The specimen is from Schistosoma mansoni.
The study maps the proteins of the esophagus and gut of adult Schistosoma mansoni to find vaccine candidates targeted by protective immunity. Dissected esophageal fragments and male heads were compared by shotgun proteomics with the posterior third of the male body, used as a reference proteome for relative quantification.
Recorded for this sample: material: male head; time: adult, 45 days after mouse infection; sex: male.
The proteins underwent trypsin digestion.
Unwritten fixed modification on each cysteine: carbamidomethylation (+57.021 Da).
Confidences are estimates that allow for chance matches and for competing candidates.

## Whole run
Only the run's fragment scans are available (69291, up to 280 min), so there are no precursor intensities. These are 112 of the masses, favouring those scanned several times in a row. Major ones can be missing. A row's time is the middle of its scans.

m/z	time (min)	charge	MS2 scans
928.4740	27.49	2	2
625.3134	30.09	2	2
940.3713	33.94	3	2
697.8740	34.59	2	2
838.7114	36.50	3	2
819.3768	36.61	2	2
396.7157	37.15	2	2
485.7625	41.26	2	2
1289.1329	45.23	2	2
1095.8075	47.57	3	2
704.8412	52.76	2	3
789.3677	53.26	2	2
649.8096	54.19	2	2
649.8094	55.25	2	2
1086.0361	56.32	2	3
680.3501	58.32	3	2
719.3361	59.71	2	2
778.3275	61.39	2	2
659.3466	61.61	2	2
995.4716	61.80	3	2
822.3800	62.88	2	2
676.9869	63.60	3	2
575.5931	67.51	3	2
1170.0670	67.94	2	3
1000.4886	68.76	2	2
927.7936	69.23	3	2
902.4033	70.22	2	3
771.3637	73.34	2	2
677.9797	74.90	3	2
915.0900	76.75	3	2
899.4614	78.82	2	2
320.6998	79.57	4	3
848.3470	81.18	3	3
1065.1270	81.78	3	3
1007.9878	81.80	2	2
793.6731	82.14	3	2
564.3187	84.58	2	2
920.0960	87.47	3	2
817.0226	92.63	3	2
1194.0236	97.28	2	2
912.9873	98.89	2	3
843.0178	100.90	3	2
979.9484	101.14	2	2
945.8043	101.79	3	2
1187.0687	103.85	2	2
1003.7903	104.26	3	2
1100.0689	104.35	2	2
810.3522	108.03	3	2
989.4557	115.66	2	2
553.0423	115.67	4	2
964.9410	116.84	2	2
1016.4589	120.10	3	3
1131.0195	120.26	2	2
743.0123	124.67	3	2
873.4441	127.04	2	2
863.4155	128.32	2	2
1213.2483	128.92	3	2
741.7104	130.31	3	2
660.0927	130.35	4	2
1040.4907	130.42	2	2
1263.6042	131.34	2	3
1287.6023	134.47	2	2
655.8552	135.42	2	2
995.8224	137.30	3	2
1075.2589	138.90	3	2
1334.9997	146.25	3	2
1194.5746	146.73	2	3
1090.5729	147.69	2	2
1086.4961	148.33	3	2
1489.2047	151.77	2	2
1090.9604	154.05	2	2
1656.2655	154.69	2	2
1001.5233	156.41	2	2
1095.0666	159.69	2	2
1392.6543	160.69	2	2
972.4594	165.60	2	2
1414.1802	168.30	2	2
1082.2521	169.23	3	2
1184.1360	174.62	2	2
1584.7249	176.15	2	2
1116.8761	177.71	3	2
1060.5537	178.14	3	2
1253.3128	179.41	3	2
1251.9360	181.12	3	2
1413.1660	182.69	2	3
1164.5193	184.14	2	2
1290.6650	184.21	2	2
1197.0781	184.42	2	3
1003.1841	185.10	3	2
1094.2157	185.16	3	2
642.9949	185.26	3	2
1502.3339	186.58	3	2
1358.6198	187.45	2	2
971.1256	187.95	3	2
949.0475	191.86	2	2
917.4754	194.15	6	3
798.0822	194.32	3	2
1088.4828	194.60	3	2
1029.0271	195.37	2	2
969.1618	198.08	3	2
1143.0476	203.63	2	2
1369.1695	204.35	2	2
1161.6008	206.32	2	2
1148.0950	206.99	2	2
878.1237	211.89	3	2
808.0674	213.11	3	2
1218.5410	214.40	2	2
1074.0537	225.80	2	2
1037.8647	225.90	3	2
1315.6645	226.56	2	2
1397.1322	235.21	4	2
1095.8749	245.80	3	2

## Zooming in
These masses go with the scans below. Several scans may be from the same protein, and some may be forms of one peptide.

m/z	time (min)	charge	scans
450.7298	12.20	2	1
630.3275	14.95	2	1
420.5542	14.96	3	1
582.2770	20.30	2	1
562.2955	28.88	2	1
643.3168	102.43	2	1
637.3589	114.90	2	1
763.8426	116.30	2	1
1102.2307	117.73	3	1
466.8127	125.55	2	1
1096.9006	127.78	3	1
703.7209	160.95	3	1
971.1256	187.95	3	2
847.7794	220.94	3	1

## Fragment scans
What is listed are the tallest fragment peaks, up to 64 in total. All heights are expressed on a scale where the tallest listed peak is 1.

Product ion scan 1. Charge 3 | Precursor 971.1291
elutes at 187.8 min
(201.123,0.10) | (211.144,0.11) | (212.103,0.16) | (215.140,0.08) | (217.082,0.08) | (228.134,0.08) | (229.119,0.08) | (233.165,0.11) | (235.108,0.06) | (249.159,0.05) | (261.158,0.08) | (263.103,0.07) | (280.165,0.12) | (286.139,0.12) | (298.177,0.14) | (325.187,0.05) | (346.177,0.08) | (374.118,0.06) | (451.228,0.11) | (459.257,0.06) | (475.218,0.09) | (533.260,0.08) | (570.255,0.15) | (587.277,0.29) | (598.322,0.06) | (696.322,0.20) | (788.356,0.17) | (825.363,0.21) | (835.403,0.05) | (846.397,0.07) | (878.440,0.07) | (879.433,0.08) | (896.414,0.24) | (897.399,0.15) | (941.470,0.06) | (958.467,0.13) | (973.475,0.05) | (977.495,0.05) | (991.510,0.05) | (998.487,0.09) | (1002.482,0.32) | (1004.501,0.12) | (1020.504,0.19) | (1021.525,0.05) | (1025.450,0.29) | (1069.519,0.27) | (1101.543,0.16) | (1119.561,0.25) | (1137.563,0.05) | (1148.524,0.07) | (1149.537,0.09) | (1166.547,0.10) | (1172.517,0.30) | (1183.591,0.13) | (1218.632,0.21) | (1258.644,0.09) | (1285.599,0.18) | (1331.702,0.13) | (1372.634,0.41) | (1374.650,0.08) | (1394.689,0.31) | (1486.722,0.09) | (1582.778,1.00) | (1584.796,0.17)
Ion assignments: y9 at 1002.48 | y5 at 587.28 | b9 at 1069.52 | y7 at 788.36 | y5-NH3 at 570.26 | y8²⁺ at 451.23 | b10-H2O at 1166.55 | b8 at 998.49 | y10-NH3 13C at 1149.54 | y10-NH3 at 1148.52 | y22³⁺ at 835.40
What it could be:
#1 YDKIDYTVADFDSIVYTISNPNNDK selected as M+1 (0.90)
Source protein: Arp2/3 complex 34 kDa subunit (G4VMP1)

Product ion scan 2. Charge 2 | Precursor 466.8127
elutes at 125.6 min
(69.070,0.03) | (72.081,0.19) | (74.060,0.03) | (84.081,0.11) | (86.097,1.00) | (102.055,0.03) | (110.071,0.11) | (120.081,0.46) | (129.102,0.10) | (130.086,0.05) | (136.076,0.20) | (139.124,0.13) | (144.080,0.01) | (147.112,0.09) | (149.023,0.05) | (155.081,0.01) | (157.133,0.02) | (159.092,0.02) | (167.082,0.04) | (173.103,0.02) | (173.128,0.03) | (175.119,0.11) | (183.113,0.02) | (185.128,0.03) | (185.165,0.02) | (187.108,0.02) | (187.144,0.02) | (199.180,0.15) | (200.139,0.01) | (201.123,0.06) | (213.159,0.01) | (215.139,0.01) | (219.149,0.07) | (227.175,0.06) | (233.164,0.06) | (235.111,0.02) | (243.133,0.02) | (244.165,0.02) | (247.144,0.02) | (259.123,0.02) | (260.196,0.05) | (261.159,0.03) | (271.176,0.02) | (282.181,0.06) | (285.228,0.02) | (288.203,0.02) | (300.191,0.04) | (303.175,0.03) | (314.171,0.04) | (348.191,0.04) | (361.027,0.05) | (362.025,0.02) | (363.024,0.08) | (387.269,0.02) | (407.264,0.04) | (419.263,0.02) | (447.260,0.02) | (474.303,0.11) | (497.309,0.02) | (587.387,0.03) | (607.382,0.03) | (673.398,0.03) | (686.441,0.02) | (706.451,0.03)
Ion assignments: imm. L/I at 86.10 | imm. F at 120.08 | imm. V at 72.08 | a2 at 199.18 | imm. K-NH3 at 84.08 | y1-H2O at 129.10 | y1 at 147.11 | internal LVS-H2O at 282.18 | b2 at 227.18 | internal SI at 201.12 | internal IF-CO at 233.16 | y2 at 260.20 | y1-NH3 at 130.09 | internal LVS at 300.19 | internal SIF at 348.19 | y3 at 407.26 | y6 at 706.45 | internal IF at 261.16 | internal SI-CO at 173.13 | y5 at 607.38 | internal LV-CO at 185.17 | internal VS at 187.11 | internal SI-H2O at 183.11 | internal VSIF at 447.26 | internal LV at 213.16
What it could be:
#1 ILVSIFIK (0.95)
Source protein: Arp2/3 complex 34 kDa subunit (G4VMP1)

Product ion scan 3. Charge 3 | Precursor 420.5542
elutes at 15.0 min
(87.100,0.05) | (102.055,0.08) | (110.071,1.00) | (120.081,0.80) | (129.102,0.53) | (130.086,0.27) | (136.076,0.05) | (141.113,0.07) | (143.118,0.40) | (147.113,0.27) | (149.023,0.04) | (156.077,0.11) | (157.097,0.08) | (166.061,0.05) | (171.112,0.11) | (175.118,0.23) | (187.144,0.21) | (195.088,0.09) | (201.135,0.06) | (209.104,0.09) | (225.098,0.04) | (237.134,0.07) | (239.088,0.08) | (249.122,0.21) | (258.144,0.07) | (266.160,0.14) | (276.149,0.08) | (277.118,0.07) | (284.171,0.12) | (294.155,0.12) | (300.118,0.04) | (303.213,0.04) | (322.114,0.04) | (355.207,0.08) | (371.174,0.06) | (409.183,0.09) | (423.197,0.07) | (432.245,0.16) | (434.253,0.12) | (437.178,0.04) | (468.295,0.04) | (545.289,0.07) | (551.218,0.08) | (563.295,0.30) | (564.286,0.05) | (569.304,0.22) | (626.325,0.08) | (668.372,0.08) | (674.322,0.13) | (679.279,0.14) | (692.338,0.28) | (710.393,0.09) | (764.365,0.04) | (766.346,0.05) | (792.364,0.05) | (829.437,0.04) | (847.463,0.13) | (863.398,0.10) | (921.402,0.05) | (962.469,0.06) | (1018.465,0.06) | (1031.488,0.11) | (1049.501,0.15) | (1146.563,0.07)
Ion assignments: imm. H at 110.07 | y1-H2O at 129.10 | y1-NH3 at 130.09 | y1 at 147.11 | y9 at 1049.50 | y2-H2O at 266.16 | internal PSDHNQ at 679.28 | y7 at 847.46 | y2 at 284.17 | y9-H2O at 1031.49 | y6 at 710.39 | y3 at 355.21 | internal PSDHN at 551.22 | y10 at 1146.56 | y8 at 962.47 | b7 at 792.36 | a7 at 764.37 | internal PSDH at 437.18 | internal PSD at 300.12 | y4 at 468.30
What it could be:
#1 LPSDHNQLAHK (0.99)
Source protein: Arp2/3 complex 34 kDa subunit (G4VMP1)

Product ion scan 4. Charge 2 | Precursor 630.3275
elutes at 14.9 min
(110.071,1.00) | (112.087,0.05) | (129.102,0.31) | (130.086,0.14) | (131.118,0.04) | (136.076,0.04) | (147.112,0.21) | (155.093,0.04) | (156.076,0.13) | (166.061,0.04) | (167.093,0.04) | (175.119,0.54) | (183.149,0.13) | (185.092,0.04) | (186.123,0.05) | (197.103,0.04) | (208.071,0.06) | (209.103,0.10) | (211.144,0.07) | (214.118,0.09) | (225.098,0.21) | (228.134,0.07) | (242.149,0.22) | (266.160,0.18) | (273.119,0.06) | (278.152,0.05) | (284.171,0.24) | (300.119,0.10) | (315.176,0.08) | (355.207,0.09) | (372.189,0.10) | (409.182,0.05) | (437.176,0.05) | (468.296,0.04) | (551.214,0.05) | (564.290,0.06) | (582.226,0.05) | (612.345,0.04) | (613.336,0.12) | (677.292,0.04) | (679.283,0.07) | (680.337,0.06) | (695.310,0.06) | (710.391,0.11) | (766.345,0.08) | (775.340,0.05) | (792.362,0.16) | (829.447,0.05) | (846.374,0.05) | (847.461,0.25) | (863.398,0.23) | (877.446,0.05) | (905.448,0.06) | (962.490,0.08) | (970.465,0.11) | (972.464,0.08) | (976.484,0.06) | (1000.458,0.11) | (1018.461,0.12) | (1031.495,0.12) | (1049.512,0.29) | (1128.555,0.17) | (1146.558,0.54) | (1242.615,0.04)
The same neutral mass as scan 3, at another charge and at about the same time. Recurring here: scan 3's y1, y2, y3, y4, y6, y7, y9 and y10.
Ion assignments: imm. H at 110.07 | y10 at 1146.56 | y1-H2O at 129.10 | y9 at 1049.51 | y7 at 847.46 | y2 at 284.17 | internal QL at 242.15 | y1 at 147.11 | y2-H2O at 266.16 | y10-H2O at 1128.56 | b7 at 792.36 | y1-NH3 at 130.09 | a2 at 183.15 | y9-H2O at 1031.50 | y6 at 710.39 | internal AH at 209.10 | internal PSD at 300.12 | y3 at 355.21 | b2 at 211.14 | internal PSDHNQ at 679.28 | b9 at 976.48 | b8 at 905.45 | a8 at 877.45 | b7-NH3 at 775.34 | internal PSDH at 437.18 | y4 at 468.30 | internal PS at 185.09
What it could be:
#1 LPSDHNQLAHK (0.99)
Source protein: Arp2/3 complex 34 kDa subunit (G4VMP1)

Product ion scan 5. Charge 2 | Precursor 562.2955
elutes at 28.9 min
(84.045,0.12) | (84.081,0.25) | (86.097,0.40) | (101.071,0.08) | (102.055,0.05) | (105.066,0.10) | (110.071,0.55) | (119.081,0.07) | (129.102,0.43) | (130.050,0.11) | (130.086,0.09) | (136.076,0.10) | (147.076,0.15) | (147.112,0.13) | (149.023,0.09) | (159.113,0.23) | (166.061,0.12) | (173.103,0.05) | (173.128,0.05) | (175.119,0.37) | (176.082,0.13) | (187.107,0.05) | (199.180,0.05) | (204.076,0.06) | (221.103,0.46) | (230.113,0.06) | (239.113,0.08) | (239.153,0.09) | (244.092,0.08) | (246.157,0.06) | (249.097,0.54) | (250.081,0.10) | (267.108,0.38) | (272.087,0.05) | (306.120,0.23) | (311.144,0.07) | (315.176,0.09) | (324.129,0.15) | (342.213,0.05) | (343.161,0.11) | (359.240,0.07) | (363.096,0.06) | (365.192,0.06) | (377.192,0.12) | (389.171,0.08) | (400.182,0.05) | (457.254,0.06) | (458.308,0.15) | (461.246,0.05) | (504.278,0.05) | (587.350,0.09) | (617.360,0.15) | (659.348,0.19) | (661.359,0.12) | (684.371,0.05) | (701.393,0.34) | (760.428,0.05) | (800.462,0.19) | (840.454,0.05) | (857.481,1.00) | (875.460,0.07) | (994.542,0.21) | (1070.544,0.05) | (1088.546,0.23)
Ion assignments: y8 at 857.48 | imm. H at 110.07 | b2-H2O at 249.10 | imm. L/I at 86.10 | b2 at 267.11 | y1 at 175.12 | y6 at 701.39 | b3-H2O at 306.12 | y9 at 994.54 | y7 at 800.46 | y4 at 458.31 | b3 at 324.13 | imm. E-H2O at 84.05 | internal VNE at 343.16 | y5 at 587.35 | a2 at 239.11 | internal NE at 244.09 | y3 at 359.24 | y2 at 246.16 | internal GVNE at 400.18 | a1 at 102.06 | y6-NH3 at 684.37 | y3-NH3 at 342.21 | y8-NH3 at 840.45
What it could be:
#1 EHGVNEVLAR (0.99)
Source protein: Arp2/3 complex 34 kDa subunit (G4VMP1)

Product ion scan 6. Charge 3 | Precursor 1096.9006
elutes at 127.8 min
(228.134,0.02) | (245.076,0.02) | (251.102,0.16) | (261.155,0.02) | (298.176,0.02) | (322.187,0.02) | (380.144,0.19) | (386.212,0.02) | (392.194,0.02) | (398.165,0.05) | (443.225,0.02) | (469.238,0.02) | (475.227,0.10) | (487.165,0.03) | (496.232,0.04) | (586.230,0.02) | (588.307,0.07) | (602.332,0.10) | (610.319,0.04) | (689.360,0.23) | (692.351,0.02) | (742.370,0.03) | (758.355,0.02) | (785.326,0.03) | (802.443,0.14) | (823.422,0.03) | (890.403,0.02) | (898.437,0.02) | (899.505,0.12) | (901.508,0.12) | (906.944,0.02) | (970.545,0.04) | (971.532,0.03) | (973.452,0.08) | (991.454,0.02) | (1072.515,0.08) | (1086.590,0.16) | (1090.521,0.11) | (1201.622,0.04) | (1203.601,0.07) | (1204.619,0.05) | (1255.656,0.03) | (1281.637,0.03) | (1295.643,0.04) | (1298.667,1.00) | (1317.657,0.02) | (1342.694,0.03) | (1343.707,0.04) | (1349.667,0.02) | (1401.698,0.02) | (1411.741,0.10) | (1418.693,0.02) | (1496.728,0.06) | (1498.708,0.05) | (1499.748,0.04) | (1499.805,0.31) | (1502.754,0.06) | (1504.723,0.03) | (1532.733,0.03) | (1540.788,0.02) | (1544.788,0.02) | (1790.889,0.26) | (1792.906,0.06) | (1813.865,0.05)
Ion assignments: y25-H2O²⁺ at 1298.67 | y6 at 689.36 | y7 at 802.44 | y8 at 899.51 | b10 at 1090.52 | y5 at 602.33 | b10-H2O at 1072.52 | b9-H2O at 973.45 | b11 at 1203.60 | y9 at 970.55 | b9²⁺ at 496.23 | y13 13C at 1343.71 | b15²⁺ at 823.42 | y12 at 1255.66 | b14 at 1532.73 | y13 at 1342.69 | b8 at 890.40 | b12 at 1317.66 | b13 at 1418.69 | internal PIS at 298.18 | y2 at 261.16 | y3 at 392.19 | internal IN at 228.13 | b9 at 991.45 | b7-H2O at 758.36 | b3 at 322.19 | internal INTN at 443.23 | y29²⁺ at 1540.79
What it could be:
#1 AHIEHSTNTVINTNITTVSGEVAPISPLMNK (0.99)
Source protein: Arp2/3 complex 34 kDa subunit (G4VMP1)

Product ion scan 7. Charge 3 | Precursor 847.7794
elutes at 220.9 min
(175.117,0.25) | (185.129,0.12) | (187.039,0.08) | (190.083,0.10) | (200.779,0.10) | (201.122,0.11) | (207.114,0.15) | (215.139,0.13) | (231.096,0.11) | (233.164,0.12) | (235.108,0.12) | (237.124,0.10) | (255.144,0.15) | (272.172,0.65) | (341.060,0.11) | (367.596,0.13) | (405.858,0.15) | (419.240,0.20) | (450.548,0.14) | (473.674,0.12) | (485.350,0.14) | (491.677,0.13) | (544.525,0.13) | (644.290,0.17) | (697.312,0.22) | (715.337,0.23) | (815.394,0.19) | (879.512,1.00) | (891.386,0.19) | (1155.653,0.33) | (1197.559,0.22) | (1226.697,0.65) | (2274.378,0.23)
Ion assignments: y7 at 879.51 | y2 at 272.17 | y10 at 1226.70 | y9 at 1155.65 | y1 at 175.12 | b7 at 715.34 | b7-H2O at 697.31 | y3 at 419.24 | b6 at 644.29 | internal AY-CO at 207.11 | y2-NH3 at 255.14 | a2 at 215.14 | internal AY at 235.11 | internal IS at 201.12
What it could be:
#1 ELQGTDAVISDSVAYITFVLFPR (0.90)
Source protein: Arp2/3 complex 34 kDa subunit (G4VMP1)

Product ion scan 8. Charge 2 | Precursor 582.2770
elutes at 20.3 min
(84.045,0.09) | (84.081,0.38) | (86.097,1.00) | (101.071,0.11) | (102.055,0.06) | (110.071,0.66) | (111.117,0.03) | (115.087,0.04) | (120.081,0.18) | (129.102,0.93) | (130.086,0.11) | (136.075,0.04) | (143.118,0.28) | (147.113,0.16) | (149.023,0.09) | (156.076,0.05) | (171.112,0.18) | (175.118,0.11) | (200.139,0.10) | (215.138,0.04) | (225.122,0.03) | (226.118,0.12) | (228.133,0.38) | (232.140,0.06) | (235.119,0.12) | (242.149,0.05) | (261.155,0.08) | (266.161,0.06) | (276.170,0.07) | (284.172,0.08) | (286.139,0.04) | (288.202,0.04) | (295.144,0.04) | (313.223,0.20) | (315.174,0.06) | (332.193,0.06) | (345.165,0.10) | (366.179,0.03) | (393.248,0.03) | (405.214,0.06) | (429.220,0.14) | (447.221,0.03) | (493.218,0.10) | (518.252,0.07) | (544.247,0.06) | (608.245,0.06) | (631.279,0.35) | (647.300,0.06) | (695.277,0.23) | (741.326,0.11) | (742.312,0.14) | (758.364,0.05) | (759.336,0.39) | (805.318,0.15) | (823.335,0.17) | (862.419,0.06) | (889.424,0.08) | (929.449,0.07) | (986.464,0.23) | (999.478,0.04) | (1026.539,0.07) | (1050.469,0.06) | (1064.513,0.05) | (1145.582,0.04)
Ion assignments: imm. L/I at 86.10 | y7-CH4SO at 759.34 | b3 at 228.13 | y6-CH4SO at 631.28 | a2 at 143.12 | y10-CH4SO at 986.46 | y6 at 695.28 | b2 at 171.11 | y7 at 823.34 | y7-H2O at 805.32 | y4-CH4SO at 429.22 | y1 at 175.12 | imm. Q at 101.07 | a3 at 200.14 | y4 at 493.22 | imm. Q-NH3 at 84.05 | y5-CH4SO at 544.25 | y10 at 1050.47 | y3-CH4SO at 315.17 | y2 at 232.14 | y5 at 608.25
What it could be:
#1 IGGIQSDNM[Oxidation]GR (0.99)
Source protein: Arp2/3 complex 34 kDa subunit (G4VMP1)
Probably mixed in: FKEIEADANK (2+, m/z 582.80): y1 at 147.11 | y2 at 261.16 | b2 at 276.17 | y3 at 332.19 | b3 at 405.21 | y4 at 447.22 | y5 at 518.25 | y6 at 647.30 | y8 at 889.42

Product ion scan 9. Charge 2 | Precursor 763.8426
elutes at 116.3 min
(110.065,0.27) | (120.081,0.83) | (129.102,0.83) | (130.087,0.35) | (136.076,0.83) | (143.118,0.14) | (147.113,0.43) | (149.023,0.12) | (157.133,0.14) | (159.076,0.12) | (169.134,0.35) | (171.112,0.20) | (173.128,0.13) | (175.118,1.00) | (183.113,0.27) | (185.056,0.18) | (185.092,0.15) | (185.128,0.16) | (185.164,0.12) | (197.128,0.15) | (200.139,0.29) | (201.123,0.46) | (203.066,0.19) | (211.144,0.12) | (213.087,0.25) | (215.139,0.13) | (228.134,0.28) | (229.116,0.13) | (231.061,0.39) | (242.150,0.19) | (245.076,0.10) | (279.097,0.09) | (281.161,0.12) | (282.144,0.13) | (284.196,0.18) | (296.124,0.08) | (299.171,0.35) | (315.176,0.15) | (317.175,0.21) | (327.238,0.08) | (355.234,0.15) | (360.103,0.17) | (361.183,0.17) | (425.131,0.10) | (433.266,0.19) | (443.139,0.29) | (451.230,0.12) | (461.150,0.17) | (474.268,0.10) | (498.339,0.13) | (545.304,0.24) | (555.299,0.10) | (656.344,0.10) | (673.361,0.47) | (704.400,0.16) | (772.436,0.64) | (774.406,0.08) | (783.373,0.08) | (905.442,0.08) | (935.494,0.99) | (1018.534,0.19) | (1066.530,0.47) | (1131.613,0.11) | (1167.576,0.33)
Ion assignments: y1 at 175.12 | y8 at 935.49 | imm. Y at 136.08 | y7 at 772.44 | y6 at 673.36 | y9 at 1066.53 | b2 at 231.06 | internal VQA at 299.17 | y10 at 1167.58 | internal VQ-CO at 200.14 | b4-H2O at 443.14 | internal VQ at 228.13 | y5 at 545.30 | a2 at 203.07 | b3 at 360.10 | b4 at 461.15 | y3 at 361.18 | internal AL at 185.13 | internal AL-CO at 157.13 | internal DE at 245.08 | y4 at 474.27
What it could be:
#1 DDETMYVQALADR (0.99)
Source protein: Arp2/3 complex 34 kDa subunit (G4VMP1)

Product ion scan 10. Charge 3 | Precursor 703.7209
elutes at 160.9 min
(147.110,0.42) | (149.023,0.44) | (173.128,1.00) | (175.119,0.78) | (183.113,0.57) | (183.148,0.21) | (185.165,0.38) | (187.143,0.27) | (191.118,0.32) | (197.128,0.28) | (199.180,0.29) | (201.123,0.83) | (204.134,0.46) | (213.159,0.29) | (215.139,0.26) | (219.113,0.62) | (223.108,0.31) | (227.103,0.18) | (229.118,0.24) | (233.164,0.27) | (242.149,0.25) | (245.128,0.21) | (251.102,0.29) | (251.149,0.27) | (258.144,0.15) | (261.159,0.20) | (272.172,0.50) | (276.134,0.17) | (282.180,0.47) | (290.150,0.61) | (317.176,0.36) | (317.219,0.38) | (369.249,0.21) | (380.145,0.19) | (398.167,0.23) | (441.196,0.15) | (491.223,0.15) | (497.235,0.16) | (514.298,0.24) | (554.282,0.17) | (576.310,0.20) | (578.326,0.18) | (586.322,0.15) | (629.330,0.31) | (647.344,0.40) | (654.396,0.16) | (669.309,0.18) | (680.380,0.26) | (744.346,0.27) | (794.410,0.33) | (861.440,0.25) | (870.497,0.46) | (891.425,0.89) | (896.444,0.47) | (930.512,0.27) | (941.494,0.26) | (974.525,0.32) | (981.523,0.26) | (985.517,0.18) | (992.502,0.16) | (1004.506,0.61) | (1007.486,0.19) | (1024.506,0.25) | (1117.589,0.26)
Ion assignments: a2 at 173.13 | b2 at 201.12 | b2-H2O at 183.11 | b3-H2O at 282.18 | y8 at 870.50 | y2 at 204.13 | y3 at 317.22 | y9 at 985.52 | internal PDDLL at 554.28 | internal PDDL at 441.20
What it could be:
#1 VTVIFSTTFKDPDDLLIGK (0.90)
Source protein: Arp2/3 complex 34 kDa subunit (G4VMP1)

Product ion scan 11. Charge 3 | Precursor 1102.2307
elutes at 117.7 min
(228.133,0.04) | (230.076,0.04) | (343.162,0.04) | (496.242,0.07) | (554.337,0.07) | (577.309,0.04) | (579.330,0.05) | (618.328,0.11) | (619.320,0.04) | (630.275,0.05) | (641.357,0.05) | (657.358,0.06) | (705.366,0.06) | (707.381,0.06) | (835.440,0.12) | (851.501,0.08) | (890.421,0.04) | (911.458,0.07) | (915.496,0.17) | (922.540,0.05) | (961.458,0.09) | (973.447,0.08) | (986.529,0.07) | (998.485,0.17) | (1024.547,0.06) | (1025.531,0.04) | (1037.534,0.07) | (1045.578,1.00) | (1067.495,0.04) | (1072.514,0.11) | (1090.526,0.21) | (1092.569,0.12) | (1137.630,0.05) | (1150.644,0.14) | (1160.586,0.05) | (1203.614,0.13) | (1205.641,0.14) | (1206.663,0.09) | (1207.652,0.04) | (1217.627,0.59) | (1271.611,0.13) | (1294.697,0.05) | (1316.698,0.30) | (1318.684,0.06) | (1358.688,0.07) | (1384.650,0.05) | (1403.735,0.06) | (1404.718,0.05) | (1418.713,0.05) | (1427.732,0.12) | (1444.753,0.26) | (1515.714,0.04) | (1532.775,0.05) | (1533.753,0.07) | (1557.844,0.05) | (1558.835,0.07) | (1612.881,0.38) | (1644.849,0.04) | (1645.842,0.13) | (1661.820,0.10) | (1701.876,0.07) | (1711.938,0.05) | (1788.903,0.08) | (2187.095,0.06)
Compared with scan 6, the neutral mass is about 15.99 Da heavier. The peaks in common include scan 6's b8, b9²⁺, b10, b11 and b13. Shifted by that mass: scan 6's y5 to 618.33, y6 to 705.37, y8 to 915.50, y9 to 986.53, y13 to 1358.69.
Ion assignments: b10 at 1090.53 | y8 at 915.50 | b11 at 1203.61 | b15 at 1645.84 | y27²⁺ at 1427.73 | y5 at 618.33 | b10-H2O at 1072.51 | b9-H2O at 973.45 | y8-CH4SO at 851.50 | b9²⁺ at 496.24 | y13 at 1358.69 | y9 at 986.53 | y15 at 1558.84 | y6 at 705.37 | b14 at 1532.78 | y9-CH4SO at 922.54 | b13 at 1418.71 | b8 at 890.42 | b14-NH3 at 1515.71
What it could be:
#1 AHIEHSTNTVINTNITTVSGEVAPISPLM[Oxidation]NK (0.90)
Source protein: Arp2/3 complex 34 kDa subunit (G4VMP1)

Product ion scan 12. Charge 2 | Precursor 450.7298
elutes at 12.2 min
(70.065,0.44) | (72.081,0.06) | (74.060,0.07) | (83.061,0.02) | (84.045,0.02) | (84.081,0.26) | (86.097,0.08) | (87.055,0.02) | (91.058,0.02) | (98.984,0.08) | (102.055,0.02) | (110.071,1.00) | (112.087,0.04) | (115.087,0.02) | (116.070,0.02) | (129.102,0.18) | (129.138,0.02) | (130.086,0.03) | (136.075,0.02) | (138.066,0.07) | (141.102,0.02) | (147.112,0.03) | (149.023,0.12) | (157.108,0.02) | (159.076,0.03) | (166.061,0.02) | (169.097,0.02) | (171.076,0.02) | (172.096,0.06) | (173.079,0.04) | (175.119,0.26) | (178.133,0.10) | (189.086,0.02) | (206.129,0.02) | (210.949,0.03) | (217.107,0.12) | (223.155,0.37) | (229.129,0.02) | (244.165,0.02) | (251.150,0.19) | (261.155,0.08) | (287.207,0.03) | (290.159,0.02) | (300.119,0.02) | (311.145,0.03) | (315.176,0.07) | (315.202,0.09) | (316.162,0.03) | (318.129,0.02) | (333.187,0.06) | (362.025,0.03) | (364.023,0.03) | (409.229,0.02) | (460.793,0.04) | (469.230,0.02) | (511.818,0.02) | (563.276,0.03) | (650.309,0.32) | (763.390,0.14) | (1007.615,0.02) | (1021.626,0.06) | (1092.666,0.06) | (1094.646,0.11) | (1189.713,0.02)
Ion assignments: imm. H at 110.07 | a2 at 223.16 | y6 at 650.31 | y1 at 175.12 | b2 at 251.15 | y7 at 763.39 | imm. L/I at 86.10 | y3-H2O at 315.18 | imm. T at 74.06 | y3 at 333.19 | imm. R-NH3 at 112.09 | internal SA at 159.08 | y3-NH3 at 316.16 | y5 at 563.28 | imm. E at 102.06 | y2-NH3 at 229.13 | imm. E-H2O at 84.05 | internal ST-H2O at 171.08 | internal ST at 189.09 | internal STE at 318.13 | internal STE-H2O at 300.12 | y1-H2O at 157.11
What it could be:
#1 HLSTESAR (0.99)
Source protein: Arp2/3 complex 34 kDa subunit (G4VMP1)

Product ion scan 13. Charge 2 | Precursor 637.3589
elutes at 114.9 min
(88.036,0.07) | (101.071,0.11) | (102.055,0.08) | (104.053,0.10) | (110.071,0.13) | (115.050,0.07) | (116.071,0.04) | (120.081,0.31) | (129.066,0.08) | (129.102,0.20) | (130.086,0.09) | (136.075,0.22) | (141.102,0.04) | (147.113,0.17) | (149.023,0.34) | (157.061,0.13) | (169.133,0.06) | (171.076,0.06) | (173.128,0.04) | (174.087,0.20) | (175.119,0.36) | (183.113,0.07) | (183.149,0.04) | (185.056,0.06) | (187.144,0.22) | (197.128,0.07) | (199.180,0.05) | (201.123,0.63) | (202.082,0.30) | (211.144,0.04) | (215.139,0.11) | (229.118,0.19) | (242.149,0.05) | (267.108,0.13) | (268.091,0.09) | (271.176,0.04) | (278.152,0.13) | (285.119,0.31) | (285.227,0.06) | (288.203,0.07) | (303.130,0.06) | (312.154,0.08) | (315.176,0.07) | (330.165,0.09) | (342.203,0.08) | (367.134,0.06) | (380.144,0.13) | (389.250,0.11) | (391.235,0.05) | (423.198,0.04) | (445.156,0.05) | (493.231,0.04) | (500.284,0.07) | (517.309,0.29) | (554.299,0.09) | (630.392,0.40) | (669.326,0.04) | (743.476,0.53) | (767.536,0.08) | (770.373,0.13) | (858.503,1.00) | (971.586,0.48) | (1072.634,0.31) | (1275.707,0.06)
Ion assignments: y7 at 858.50 | internal ID-CO at 201.12 | y6 at 743.48 | y8 at 971.59 | y5 at 630.39 | y1 at 175.12 | b3-H2O at 285.12 | y9 at 1072.63 | b2 at 202.08 | y4 at 517.31 | internal TI-CO at 187.14 | a2 at 174.09 | internal ID at 229.12 | y3 at 389.25 | imm. Q at 101.07 | internal TI at 215.14 | internal TID at 330.17 | internal TID-H2O at 312.15 | internal IDL at 342.20 | y4-NH3 at 500.28 | y2 at 288.20 | internal TI-H2O at 197.13 | b2-NH3 at 185.06 | b3 at 303.13 | internal IQ at 242.15 | y2-NH3 at 271.18
What it could be:
#1 NSTIDLIQTLR (0.99)
Source protein: Arp2/3 complex 34 kDa subunit (G4VMP1)

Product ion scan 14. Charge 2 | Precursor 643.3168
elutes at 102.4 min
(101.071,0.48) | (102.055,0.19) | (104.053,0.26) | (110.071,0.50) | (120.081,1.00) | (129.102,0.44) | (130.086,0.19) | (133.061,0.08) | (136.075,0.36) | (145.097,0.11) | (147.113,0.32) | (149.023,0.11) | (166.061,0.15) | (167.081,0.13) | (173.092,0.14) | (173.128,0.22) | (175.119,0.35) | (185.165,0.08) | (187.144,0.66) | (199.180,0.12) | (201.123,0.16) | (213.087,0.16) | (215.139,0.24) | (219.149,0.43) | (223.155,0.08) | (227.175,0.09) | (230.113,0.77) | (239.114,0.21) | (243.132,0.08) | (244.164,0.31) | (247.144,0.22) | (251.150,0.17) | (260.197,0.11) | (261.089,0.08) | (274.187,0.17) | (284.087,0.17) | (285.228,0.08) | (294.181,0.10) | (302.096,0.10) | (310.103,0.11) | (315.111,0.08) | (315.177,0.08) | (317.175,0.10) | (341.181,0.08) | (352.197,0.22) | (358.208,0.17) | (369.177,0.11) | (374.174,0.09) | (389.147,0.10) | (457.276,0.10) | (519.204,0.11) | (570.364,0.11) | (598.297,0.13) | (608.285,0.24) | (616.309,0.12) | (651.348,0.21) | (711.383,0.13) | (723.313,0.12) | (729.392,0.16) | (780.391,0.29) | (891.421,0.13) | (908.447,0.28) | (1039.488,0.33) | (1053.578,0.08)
Ion assignments: imm. F at 120.08 | imm. Q at 101.07 | a2 at 219.15 | y1 at 175.12 | y8 at 1039.49 | y6 at 780.39 | y7 at 908.45 | imm. M at 104.05 | b2 at 247.14 | y5 at 651.35 | imm. E at 102.06 | y2 at 274.19 | y7-NH3 at 891.42 | y5-H2O²⁺ at 317.18 | internal MQE at 389.15
What it could be:
#1 VFMQEFTEVR (0.99)
Source protein: Arp2/3 complex 34 kDa subunit (G4VMP1)

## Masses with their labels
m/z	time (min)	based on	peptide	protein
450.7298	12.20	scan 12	HLSTESAR	Arp2/3 complex 34 kDa subunit (G4VMP1)
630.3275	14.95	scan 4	LPSDHNQLAHK	Arp2/3 complex 34 kDa subunit (G4VMP1)
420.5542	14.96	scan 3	LPSDHNQLAHK	Arp2/3 complex 34 kDa subunit (G4VMP1)
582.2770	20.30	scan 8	IGGIQSDNM[Oxidation]GR	Arp2/3 complex 34 kDa subunit (G4VMP1)
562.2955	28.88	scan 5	EHGVNEVLAR	Arp2/3 complex 34 kDa subunit (G4VMP1)
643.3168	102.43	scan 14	VFMQEFTEVR	Arp2/3 complex 34 kDa subunit (G4VMP1)
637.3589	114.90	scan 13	NSTIDLIQTLR	Arp2/3 complex 34 kDa subunit (G4VMP1)
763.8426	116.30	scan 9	DDETMYVQALADR	Arp2/3 complex 34 kDa subunit (G4VMP1)
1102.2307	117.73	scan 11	AHIEHSTNTVINTNITTVSGEVAPISPLM[Oxidation]NK	Arp2/3 complex 34 kDa subunit (G4VMP1)
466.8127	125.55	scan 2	ILVSIFIK	Arp2/3 complex 34 kDa subunit (G4VMP1)
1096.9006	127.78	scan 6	AHIEHSTNTVINTNITTVSGEVAPISPLMNK	Arp2/3 complex 34 kDa subunit (G4VMP1)
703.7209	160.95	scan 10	VTVIFSTTFKDPDDLLIGK	Arp2/3 complex 34 kDa subunit (G4VMP1)
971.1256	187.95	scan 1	YDKIDYTVADFDSIVYTISNPNNDK selected as M+1	Arp2/3 complex 34 kDa subunit (G4VMP1)
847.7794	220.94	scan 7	ELQGTDAVISDSVAYITFVLFPR	Arp2/3 complex 34 kDa subunit (G4VMP1)

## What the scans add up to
- Scans 1, 2, 3, 4, 5, 6, 7, 8, 9, 10, 11, 12, 13 and 14: 12 peptides of Arp2/3 complex 34 kDa subunit (G4VMP1). These scans cover residues 28-52, 55-62, 69-78, 102-112, 150-191, 210-251 and 283-324 of its 329 residues.